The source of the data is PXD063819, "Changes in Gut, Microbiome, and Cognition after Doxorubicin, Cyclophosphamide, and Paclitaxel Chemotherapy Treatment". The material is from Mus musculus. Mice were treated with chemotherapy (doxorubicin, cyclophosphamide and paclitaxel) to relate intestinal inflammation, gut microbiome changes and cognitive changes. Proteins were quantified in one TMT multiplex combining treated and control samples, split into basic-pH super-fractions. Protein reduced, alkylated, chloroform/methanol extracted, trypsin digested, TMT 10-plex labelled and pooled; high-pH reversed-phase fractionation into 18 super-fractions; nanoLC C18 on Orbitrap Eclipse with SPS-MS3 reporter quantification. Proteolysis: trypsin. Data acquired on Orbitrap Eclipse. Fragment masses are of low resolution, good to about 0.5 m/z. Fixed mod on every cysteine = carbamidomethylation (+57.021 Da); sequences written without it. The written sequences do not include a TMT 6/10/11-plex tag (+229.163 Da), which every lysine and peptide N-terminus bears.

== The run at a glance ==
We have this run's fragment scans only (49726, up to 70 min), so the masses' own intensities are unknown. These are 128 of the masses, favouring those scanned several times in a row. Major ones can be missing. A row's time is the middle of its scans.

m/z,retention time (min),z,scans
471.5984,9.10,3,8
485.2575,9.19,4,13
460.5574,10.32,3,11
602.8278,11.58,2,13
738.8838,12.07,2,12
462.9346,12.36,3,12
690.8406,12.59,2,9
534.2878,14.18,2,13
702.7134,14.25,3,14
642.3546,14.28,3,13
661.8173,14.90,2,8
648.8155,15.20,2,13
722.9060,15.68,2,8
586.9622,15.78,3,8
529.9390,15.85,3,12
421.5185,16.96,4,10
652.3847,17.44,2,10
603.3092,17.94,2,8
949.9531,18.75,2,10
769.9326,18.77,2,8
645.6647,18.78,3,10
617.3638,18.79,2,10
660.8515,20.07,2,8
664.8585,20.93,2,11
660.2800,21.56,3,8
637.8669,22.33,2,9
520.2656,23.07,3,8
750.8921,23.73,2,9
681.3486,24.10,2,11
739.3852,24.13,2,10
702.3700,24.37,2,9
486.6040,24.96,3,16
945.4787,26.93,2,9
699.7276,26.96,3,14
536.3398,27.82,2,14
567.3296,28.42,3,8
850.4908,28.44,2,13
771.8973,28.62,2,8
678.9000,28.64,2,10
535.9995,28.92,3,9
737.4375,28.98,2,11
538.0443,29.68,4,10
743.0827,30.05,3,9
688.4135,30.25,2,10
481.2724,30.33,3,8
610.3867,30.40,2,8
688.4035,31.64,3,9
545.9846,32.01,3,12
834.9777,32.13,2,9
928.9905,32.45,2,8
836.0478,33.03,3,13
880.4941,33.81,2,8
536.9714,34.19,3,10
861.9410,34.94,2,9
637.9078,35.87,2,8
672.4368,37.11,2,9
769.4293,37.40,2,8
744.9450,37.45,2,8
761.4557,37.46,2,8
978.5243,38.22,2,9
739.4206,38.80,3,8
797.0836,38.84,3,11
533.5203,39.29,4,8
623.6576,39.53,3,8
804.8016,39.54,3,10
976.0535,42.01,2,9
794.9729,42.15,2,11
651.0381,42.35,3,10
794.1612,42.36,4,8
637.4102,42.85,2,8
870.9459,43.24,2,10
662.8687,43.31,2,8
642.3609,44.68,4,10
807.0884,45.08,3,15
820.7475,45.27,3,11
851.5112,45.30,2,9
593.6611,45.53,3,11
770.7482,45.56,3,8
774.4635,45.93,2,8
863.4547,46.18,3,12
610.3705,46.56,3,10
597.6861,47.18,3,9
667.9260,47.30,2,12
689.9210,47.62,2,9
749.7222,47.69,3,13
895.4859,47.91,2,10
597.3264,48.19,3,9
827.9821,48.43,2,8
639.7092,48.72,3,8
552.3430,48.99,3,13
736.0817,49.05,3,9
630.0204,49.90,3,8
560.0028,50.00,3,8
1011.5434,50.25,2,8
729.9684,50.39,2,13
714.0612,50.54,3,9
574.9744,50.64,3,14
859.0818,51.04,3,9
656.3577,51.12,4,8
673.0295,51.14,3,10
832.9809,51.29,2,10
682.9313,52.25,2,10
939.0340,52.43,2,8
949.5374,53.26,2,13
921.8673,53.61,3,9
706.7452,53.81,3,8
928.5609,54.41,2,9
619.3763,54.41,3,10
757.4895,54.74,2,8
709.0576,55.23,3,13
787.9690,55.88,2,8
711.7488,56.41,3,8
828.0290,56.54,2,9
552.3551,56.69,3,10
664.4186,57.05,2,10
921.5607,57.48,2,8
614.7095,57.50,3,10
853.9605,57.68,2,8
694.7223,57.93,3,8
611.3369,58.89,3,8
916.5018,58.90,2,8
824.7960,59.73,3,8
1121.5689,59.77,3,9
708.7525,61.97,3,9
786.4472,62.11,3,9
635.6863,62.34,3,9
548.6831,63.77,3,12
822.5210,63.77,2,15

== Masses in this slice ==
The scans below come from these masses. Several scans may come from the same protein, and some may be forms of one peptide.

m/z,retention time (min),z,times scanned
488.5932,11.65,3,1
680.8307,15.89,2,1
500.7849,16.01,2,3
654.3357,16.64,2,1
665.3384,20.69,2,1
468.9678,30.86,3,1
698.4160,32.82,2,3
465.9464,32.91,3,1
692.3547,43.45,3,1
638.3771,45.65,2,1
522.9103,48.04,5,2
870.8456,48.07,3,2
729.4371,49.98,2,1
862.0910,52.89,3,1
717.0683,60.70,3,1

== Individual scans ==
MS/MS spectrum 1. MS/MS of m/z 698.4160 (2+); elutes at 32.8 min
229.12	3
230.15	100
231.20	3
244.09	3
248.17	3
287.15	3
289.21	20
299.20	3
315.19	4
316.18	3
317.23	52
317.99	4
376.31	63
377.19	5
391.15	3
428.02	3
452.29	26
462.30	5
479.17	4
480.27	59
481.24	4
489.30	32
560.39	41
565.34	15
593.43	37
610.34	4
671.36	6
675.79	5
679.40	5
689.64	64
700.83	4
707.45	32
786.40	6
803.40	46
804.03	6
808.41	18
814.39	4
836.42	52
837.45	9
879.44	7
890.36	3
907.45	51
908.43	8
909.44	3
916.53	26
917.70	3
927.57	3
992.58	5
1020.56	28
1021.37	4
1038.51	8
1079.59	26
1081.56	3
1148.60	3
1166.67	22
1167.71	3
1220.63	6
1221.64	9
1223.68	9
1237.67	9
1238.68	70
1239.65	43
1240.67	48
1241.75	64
Best match: SYINEALK
How sure: very high
Other candidates: nothing close
Fragment matches:
289.21 → a_1
317.23 → b_1
376.31 → y_1
377.19 → y_1 isotope
452.29 → a_2
462.30 → b_2-18
480.27 → b_2
481.24 → b_2 isotope
489.30 → y_2
560.39 → y_3
565.34 → a_3
593.43 → b_3
671.36 → y_4-18
679.40 → a_4
689.64 → parent-18^2
707.45 → b_4
786.40 → y_5-17
803.40 → y_5
808.41 → a_5
836.42 → b_5
837.45 → b_5 isotope
879.44 → a_6
890.36 → b_6-17
907.45 → b_6
908.43 → b_6 isotope
916.53 → y_6
917.70 → y_6 isotope
992.58 → a_7
1020.56 → b_7
1021.37 → b_7 isotope
1079.59 → y_7

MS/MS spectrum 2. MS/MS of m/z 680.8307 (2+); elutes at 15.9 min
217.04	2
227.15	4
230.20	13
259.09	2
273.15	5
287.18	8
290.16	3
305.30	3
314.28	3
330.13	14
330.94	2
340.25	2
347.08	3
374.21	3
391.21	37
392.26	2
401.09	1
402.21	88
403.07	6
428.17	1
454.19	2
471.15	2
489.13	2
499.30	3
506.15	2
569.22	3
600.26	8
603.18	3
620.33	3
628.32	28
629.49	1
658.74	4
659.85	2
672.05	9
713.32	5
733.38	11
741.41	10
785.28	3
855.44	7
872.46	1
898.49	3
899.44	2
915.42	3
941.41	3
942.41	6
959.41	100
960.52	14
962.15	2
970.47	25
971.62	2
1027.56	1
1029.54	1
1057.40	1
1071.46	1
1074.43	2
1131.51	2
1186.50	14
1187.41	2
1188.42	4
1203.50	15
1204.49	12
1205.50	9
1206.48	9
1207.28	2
Best match: GDPELNDTDR
How sure: very high
Other candidates: nothing close
Fragment matches:
259.09 → a_1
273.15 → y_2-17
287.18 → b_1
290.16 → y_2
391.21 → y_3
392.26 → y_3 isotope
402.21 → b_2
403.07 → b_2 isotope
489.13 → y_4-17
499.30 → b_3
600.26 → a_4
603.18 → y_5-17
620.33 → y_5
628.32 → b_4
629.49 → b_4 isotope
672.05 → parent-18^2
713.32 → a_5
733.38 → y_6
741.41 → b_5
855.44 → b_6
941.41 → y_8-18
959.41 → y_8
960.52 → y_8 isotope
970.47 → b_7
971.62 → b_7 isotope
1186.50 → b_9
1187.41 → b_9 isotope

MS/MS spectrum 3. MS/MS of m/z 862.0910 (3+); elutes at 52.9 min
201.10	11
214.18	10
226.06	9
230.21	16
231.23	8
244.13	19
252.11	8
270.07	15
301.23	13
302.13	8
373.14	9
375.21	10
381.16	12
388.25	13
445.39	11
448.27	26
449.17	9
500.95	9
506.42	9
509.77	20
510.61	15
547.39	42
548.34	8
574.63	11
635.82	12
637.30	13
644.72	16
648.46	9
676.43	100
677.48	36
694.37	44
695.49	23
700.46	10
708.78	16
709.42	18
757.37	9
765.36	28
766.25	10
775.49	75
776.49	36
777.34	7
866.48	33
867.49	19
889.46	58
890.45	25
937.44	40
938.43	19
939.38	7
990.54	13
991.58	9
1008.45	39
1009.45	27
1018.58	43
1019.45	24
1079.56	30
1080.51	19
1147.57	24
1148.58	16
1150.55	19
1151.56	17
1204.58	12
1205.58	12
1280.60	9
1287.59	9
Best match: AFVEVNEEGTEAAAATAGMMTVR
How sure: very high
Other candidates: nothing close
Fragment matches:
301.23 → b_1
375.21 → y_3
448.27 → b_2
449.17 → b_2 isotope
506.42 → y_4
547.39 → b_3
548.34 → b_3 isotope
637.30 → y_5
676.43 → b_4
677.48 → b_4 isotope
694.37 → y_6
695.49 → y_6 isotope
757.37 → b_5-18
765.36 → y_7
766.25 → y_7 isotope
775.49 → b_5
776.49 → b_5 isotope
866.48 → y_8
867.49 → y_8 isotope
889.46 → b_6
890.45 → b_6 isotope
937.44 → y_9
938.43 → y_9 isotope
990.54 → y_10-18 or a_7
1008.45 → y_10
1009.45 → y_10 isotope
1018.58 → b_7
1079.56 → y_11
1080.51 → y_11 isotope
1147.57 → b_8
1148.58 → b_8 isotope
1150.55 → y_12
1151.56 → y_12 isotope
1204.58 → b_9
1287.59 → b_10-18

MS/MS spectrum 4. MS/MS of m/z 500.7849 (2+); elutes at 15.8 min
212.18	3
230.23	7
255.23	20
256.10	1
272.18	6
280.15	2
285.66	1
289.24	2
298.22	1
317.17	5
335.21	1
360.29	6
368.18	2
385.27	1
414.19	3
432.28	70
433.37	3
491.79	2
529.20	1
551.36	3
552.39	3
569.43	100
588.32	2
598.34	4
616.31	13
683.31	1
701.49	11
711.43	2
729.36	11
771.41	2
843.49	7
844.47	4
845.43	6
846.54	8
Best match: SDPSLPR
How sure: very high
Other candidates: nothing close
Fragment matches:
255.23 → y_2-17
272.18 → y_2
289.24 → a_1
317.17 → b_1
385.27 → y_3
414.19 → b_2-18
432.28 → b_2
433.37 → b_2 isotope
491.79 → parent-18^2
551.36 → y_5-18
569.43 → y_5
588.32 → a_4
598.34 → b_4-18
616.31 → b_4
701.49 → a_5
711.43 → b_5-18
729.36 → b_5

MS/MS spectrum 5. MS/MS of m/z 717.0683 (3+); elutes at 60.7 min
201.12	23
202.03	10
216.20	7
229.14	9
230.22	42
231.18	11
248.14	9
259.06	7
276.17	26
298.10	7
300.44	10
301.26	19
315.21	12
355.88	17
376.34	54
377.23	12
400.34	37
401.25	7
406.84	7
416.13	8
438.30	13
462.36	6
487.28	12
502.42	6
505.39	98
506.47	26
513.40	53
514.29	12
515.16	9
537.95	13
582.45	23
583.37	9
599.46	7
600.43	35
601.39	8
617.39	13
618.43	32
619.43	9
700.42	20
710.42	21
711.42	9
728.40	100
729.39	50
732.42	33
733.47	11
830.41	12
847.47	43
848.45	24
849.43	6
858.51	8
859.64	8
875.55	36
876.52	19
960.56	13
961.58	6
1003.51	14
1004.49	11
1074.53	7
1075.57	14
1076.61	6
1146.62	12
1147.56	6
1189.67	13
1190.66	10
Best match: AVLSQFQADLDNLEK
How sure: very high
Other candidates: nothing close
Fragment matches:
301.26 → b_1
376.34 → y_1
377.23 → y_1 isotope
400.34 → b_2
401.25 → b_2 isotope
438.30 → b_6^2
487.28 → y_2-18
502.42 → b_7^2
505.39 → y_2
506.47 → y_2 isotope
513.40 → b_3
514.29 → b_3 isotope
537.95 → b_8^2
582.45 → b_4-18
583.37 → b_4-18 isotope
600.43 → b_4
618.43 → y_3
619.43 → y_3 isotope
700.42 → b_11-18^2 or a_5
710.42 → b_5-18
728.40 → b_5
729.39 → b_5 isotope
732.42 → y_4
733.47 → y_4 isotope
847.47 → y_5
848.45 → y_5 isotope
858.51 → b_6-17
875.55 → b_6 or y_13^2
960.56 → y_6
961.58 → y_6 isotope
1003.51 → b_7
1004.49 → b_7 isotope
1074.53 → b_8
1075.57 → y_7
1076.61 → y_7 isotope
1146.62 → y_8
1147.56 → y_8 isotope
1189.67 → b_9
1190.66 → b_9 isotope

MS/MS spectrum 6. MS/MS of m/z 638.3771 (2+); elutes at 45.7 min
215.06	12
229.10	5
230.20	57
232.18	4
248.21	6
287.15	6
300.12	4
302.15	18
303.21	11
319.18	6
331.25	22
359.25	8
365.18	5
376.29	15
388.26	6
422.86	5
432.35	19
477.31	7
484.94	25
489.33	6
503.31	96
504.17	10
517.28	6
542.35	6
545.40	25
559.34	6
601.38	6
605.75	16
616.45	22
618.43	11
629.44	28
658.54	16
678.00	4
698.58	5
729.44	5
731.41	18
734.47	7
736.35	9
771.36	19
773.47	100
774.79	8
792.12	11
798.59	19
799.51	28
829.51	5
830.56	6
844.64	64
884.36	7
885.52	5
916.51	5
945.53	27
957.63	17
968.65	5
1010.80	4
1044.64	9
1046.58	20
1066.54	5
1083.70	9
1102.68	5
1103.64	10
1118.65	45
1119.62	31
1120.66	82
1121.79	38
Best match: TTLLDAISGR
How sure: very high
Other candidates: nothing close
Fragment matches:
232.18 → y_2
302.15 → y_3-17
319.18 → y_3
331.25 → b_1
422.86 → y_8^2
432.35 → b_2 or y_4
503.31 → y_5
504.17 → y_5 isotope
545.40 → b_3
601.38 → y_6-17
618.43 → y_6
629.44 → parent-18^2
658.54 → b_4
731.41 → y_7
773.47 → b_5
844.64 → y_8 or b_6
945.53 → y_9
957.63 → b_7
1044.64 → b_8
1083.70 → b_9-18

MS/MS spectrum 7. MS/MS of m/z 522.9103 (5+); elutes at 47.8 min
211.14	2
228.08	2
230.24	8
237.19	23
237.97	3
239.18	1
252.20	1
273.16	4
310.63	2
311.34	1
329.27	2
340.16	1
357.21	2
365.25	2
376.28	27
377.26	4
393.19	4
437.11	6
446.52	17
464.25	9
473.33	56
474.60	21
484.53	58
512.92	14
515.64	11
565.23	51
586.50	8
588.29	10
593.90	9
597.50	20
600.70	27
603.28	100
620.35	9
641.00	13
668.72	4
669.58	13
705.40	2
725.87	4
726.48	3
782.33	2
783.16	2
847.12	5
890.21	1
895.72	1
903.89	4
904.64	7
Best match: VIDKDGIHNLENIAFPK
How sure: very high
Other candidates: nothing close
Fragment matches:
237.19 → y_2^2
310.63 → y_3^2
329.27 → b_1
376.28 → y_1
377.26 → y_1 isotope
446.52 → b_8^3
473.33 → y_2
484.53 → b_9^3
515.64 → b_5^2
565.23 → b_11^3
600.70 → b_7^2
603.28 → b_12^3
620.35 → y_3
641.00 → b_13^3
725.87 → b_9^2
847.12 → b_11^2
903.89 → b_12^2

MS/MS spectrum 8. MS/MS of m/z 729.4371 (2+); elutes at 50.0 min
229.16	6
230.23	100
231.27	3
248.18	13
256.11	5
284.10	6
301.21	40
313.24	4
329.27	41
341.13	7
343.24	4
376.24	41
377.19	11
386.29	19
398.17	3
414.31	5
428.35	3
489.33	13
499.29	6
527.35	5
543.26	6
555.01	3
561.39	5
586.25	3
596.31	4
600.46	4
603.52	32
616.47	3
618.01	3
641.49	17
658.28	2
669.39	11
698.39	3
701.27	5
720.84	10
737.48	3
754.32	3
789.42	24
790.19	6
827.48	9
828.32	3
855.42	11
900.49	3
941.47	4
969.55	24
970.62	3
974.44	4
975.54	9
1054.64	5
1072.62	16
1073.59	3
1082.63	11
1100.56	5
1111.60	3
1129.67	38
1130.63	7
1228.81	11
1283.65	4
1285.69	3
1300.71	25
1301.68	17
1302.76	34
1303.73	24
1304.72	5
Best match: VGPWWNIK
How sure: very high
Other candidates: nothing close
Fragment matches:
301.21 → a_1
329.27 → b_1
376.24 → y_1
377.19 → y_1 isotope
386.29 → b_2
489.33 → y_2
603.52 → y_3
641.49 → a_4
669.39 → b_4
789.42 → y_4
827.48 → a_5
855.42 → b_5
969.55 → b_6
970.62 → b_6 isotope
975.54 → y_5
1072.62 → y_6
1073.59 → y_6 isotope
1082.63 → b_7
1111.60 → y_7-18
1129.67 → y_7
1130.63 → y_7 isotope

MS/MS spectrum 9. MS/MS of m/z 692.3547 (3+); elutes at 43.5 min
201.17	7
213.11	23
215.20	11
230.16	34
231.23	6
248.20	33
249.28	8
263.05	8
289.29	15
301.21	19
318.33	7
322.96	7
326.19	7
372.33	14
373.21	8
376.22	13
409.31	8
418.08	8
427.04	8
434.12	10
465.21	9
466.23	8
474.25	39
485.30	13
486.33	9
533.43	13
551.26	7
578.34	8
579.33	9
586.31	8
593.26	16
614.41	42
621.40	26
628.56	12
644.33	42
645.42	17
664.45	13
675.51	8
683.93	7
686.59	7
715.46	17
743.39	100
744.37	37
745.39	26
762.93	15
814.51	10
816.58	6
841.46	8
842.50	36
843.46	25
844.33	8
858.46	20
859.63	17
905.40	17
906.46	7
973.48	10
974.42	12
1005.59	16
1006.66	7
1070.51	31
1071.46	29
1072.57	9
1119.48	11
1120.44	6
Best match: AALEEVYPDLTPEENR
How sure: very high
Other candidates: nothing close
Fragment matches:
289.29 → y_2
301.21 → b_1
322.96 → y_5^2
372.33 → b_2
485.30 → b_3
614.41 → b_4
644.33 → y_5
645.42 → y_5 isotope
686.59 → parent-18^3
715.46 → a_5
743.39 → b_5
744.37 → b_5 isotope
745.39 → y_6
814.51 → a_6
841.46 → y_7-17
842.50 → b_6
858.46 → y_7
973.48 → y_8
1005.59 → b_7
1006.66 → b_7 isotope
1070.51 → y_9

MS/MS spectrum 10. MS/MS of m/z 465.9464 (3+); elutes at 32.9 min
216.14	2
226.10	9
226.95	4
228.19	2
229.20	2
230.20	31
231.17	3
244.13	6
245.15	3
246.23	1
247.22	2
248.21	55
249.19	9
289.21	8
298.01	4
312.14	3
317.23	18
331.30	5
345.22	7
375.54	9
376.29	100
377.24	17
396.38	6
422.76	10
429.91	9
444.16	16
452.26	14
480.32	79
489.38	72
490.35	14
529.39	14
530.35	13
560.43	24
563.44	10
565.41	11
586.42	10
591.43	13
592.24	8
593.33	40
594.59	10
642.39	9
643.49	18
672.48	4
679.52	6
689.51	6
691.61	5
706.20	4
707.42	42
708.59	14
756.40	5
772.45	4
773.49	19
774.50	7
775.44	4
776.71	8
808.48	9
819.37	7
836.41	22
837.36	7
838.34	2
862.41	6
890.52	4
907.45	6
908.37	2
Same neutral mass as scan 1, in a different charge state and at about the same time. Recurring here: that scan's b_2, b_3, b_4, b_5, b_6, y_1, y_2 and y_3.
Best match: SYINEALK
How sure: very high
Other candidates: nothing close
Fragment matches:
289.21 → a_1
317.23 → b_1
376.29 → y_1
377.24 → y_1 isotope
452.26 → a_2
480.32 → b_2
489.38 → y_2
490.35 → y_2 isotope
560.43 → y_3
565.41 → a_3
593.33 → b_3
672.48 → y_4-17
689.51 → y_4
707.42 → b_4
708.59 → b_4 isotope
836.41 → b_5
837.36 → b_5 isotope
907.45 → b_6
908.37 → b_6 isotope

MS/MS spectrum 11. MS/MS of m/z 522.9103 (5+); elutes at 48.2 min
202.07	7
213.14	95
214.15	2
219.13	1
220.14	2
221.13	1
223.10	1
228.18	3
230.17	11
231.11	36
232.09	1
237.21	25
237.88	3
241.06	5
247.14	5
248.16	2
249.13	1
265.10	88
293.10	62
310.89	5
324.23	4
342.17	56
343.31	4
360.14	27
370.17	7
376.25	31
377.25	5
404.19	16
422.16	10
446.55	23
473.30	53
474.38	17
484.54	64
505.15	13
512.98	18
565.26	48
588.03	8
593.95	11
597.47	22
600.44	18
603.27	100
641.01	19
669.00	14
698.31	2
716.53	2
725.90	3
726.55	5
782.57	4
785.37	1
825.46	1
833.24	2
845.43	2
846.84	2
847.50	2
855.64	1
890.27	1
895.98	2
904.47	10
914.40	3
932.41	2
The same precursor as scan 7 and at about the same time. Recurring here: scan 7's b_11^2, b_11^3, b_12^3, b_13^3, y_1, y_2, y_2^2 and y_3^2.
Best match: VIDKDGIHNLENIAFPK
How sure: very high
Other candidates: nothing close
Fragment matches:
237.21 → y_2^2
310.89 → y_3^2
376.25 → y_1
377.25 → y_1 isotope
446.55 → b_8^3
473.30 → y_2
474.38 → y_2 isotope
484.54 → b_9^3
565.26 → b_11^3
600.44 → b_7^2
603.27 → b_12^3
641.01 → b_13^3
669.00 → b_8^2
725.90 → b_9^2
846.84 → b_11^2
904.47 → b_12^2

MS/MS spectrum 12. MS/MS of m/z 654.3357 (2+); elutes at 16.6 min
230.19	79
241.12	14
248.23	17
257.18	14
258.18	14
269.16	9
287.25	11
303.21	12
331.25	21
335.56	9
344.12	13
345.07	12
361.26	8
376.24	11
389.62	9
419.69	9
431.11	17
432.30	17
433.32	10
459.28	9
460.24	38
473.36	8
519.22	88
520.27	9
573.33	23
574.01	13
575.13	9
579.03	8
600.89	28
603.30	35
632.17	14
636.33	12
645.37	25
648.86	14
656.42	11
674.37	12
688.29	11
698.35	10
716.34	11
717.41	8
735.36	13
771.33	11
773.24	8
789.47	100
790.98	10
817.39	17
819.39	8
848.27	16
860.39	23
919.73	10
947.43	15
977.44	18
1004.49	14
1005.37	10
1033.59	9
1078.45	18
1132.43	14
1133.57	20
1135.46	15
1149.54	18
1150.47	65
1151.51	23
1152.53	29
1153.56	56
Best match: TELTDASGER
How sure: very high
Other candidates: nothing close
Fragment matches:
303.21 → a_1
331.25 → b_1
344.12 → y_3-17
361.26 → y_3
432.30 → a_2
460.24 → b_2
519.22 → y_5
520.27 → y_5 isotope
573.33 → b_3
645.37 → parent-18^2
656.42 → b_4-18
674.37 → b_4
735.36 → y_7
771.33 → b_5-18
789.47 → b_5
848.27 → y_8
860.39 → b_6
947.43 → b_7
977.44 → y_9
1004.49 → b_8
1005.37 → b_8 isotope
1133.57 → b_9

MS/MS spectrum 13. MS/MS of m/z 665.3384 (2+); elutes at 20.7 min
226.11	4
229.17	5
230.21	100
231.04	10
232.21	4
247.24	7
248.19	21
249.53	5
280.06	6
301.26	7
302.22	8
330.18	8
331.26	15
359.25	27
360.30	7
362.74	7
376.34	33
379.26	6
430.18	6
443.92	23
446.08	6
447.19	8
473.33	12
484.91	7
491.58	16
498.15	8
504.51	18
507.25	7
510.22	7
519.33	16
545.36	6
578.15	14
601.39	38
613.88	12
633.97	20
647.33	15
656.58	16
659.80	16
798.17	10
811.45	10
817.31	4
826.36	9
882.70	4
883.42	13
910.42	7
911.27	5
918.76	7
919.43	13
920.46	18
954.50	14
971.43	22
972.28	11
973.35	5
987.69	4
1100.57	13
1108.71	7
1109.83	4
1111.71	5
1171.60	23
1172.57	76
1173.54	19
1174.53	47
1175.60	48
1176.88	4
Best match: ECFCGAK
How sure: very high
Other candidates: nothing close
Fragment matches:
331.26 → a_1
359.25 → b_1
360.30 → b_1 isotope
376.34 → y_1
504.51 → y_3
519.33 → b_2
647.33 → y_4-17
656.58 → parent-18^2
811.45 → y_5
826.36 → b_4
883.42 → b_5
954.50 → b_6
971.43 → y_6
972.28 → y_6 isotope

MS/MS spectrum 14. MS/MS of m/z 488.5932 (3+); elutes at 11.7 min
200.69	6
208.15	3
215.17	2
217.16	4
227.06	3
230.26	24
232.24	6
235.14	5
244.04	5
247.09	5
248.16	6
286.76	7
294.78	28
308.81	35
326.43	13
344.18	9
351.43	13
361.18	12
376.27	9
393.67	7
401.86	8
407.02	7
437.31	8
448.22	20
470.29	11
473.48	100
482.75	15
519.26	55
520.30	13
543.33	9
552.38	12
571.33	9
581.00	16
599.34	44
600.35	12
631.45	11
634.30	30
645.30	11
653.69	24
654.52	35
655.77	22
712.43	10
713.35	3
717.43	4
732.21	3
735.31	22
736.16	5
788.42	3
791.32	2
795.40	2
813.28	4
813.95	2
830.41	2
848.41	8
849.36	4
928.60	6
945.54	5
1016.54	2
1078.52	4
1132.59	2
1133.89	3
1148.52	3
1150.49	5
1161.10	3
Compared with scan 12, the neutral mass is about 156.10 Da heavier. Recurring here: scan 12's y_3, y_5, y_7 and y_8. Moved by the same mass: that scan's b_5 to 945.54 (b_6 here), b_6 to 1016.54 (b_7 here).
Best match: RTELTDASGER
How sure: very high
Other candidates: nothing close
Fragment matches:
308.81 → b_3^2
344.18 → y_3-17
361.18 → y_3
448.22 → y_4
470.29 → b_2-17
473.48 → b_6^2
482.75 → parent-18^3
519.26 → y_5
520.30 → y_5 isotope
543.33 → b_8-18^2
552.38 → b_8^2
581.00 → b_9^2
599.34 → b_3-17
600.35 → b_3-17 isotope
634.30 → y_6
645.30 → b_10^2
712.43 → b_4-17
713.35 → b_4-17 isotope
735.31 → y_7
736.16 → y_7 isotope
848.41 → y_8
849.36 → y_8 isotope
945.54 → b_6
1016.54 → b_7
1078.52 → y_10

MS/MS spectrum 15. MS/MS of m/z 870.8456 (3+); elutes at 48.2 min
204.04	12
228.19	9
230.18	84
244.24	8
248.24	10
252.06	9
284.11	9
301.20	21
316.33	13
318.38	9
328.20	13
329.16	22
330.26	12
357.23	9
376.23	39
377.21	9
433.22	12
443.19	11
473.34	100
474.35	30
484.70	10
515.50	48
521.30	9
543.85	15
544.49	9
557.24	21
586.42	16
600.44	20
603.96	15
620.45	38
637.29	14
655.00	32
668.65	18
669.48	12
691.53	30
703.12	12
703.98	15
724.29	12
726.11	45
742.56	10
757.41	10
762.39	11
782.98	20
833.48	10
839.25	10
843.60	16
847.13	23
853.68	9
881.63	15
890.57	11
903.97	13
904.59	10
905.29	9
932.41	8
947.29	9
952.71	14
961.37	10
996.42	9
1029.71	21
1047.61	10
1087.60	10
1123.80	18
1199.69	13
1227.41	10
The same neutral mass as scan 7, at another charge and at about the same time. Recurring here: that scan's b_5^2, b_7^2, b_9^2, b_11^2, b_12^2, y_1, y_2 and y_3.
Best match: VIDKDGIHNLENIAFPK
How sure: very high
Other candidates: nothing close
Fragment matches:
301.20 → a_1
329.16 → b_1
376.23 → y_1
377.21 → y_1 isotope
473.34 → y_2
474.35 → y_2 isotope
515.50 → b_5^2
543.85 → b_6^2
557.24 → b_3
600.44 → b_7^2
620.45 → y_3
691.53 → y_4
726.11 → b_9^2
847.13 → b_11^2
903.97 → b_12^2
996.42 → b_14^2
1029.71 → b_5
1047.61 → y_7
1199.69 → b_7

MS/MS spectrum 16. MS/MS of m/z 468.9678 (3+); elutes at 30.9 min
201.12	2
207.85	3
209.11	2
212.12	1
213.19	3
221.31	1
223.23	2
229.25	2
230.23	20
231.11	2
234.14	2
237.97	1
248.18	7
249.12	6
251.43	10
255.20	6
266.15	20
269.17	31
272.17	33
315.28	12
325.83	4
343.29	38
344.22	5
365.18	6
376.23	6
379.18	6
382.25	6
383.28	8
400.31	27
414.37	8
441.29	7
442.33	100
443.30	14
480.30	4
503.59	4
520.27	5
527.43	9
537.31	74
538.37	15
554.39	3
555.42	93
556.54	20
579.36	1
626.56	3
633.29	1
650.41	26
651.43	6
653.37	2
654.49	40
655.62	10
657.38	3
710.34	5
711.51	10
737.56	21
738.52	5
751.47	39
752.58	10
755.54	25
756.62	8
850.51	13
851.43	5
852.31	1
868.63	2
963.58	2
Best match: IVIVTIHQPR
How sure: very high
Other candidates: nothing close
Fragment matches:
251.43 → y_6^3
255.20 → y_2-17
269.17 → y_4^2
272.17 → y_2
315.28 → a_1
325.83 → y_5^2
343.29 → b_1
376.23 → y_6^2
382.25 → y_3-18
383.28 → y_3-17
400.31 → y_3
414.37 → a_2
442.33 → b_2
443.30 → b_2 isotope
503.59 → b_7^2
520.27 → y_4-17
527.43 → a_3
537.31 → y_4
538.37 → y_4 isotope
555.42 → b_3
556.54 → b_3 isotope
650.41 → y_5
651.43 → y_5 isotope
654.49 → b_4
655.62 → b_4 isotope
737.56 → b_5-18
738.52 → b_5-18 isotope
751.47 → y_6
752.58 → y_6 isotope
755.54 → b_5
756.62 → b_5 isotope
850.51 → y_7
851.43 → y_7 isotope
868.63 → b_6
963.58 → y_8

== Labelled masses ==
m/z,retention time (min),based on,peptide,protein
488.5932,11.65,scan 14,RTELTDASGER,Dip2a
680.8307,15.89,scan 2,GDPELNDTDR,Lct
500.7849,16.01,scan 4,SDPSLPR,Lct
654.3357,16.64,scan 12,TELTDASGER,Dip2a
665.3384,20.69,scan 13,ECFCGAK,Adam9
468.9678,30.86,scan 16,IVIVTIHQPR,Abcg5
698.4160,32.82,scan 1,SYINEALK,Lct
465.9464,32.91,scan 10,SYINEALK,Lct
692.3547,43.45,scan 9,AALEEVYPDLTPEENR,Xrn2
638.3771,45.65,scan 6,TTLLDAISGR,Abcg5
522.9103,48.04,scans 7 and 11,VIDKDGIHNLENIAFPK,Psmb2
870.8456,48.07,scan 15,VIDKDGIHNLENIAFPK,Psmb2
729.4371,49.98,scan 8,VGPWWNIK,Abcg5
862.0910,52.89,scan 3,AFVEVNEEGTEAAAATAGMMTVR,Serpinb6
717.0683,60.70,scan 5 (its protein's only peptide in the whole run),AVLSQFQADLDNLEK,Alox12 (rests on one peptide)

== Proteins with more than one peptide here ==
- Scans 1, 2, 4 and 10: 3 peptides of Lactase/phlorizin hydrolase (Lct, F8VPT3). These scans cover residues 1760-1769, 1775-1782 and 1820-1826 of its 1931 residues.
- Scans 6, 8 and 16: 3 peptides of ATP-binding cassette sub-family G member 5 (Abcg5, Q99PE8). These scans cover residues 52-59, 94-103 and 245-254 of its 652 residues.
- Scans 12 and 14: 2 peptides of Disco-interacting protein 2 homolog A (Dip2a, Q8BWT5). These scans cover residues 1390-1400 of its 1523 residues.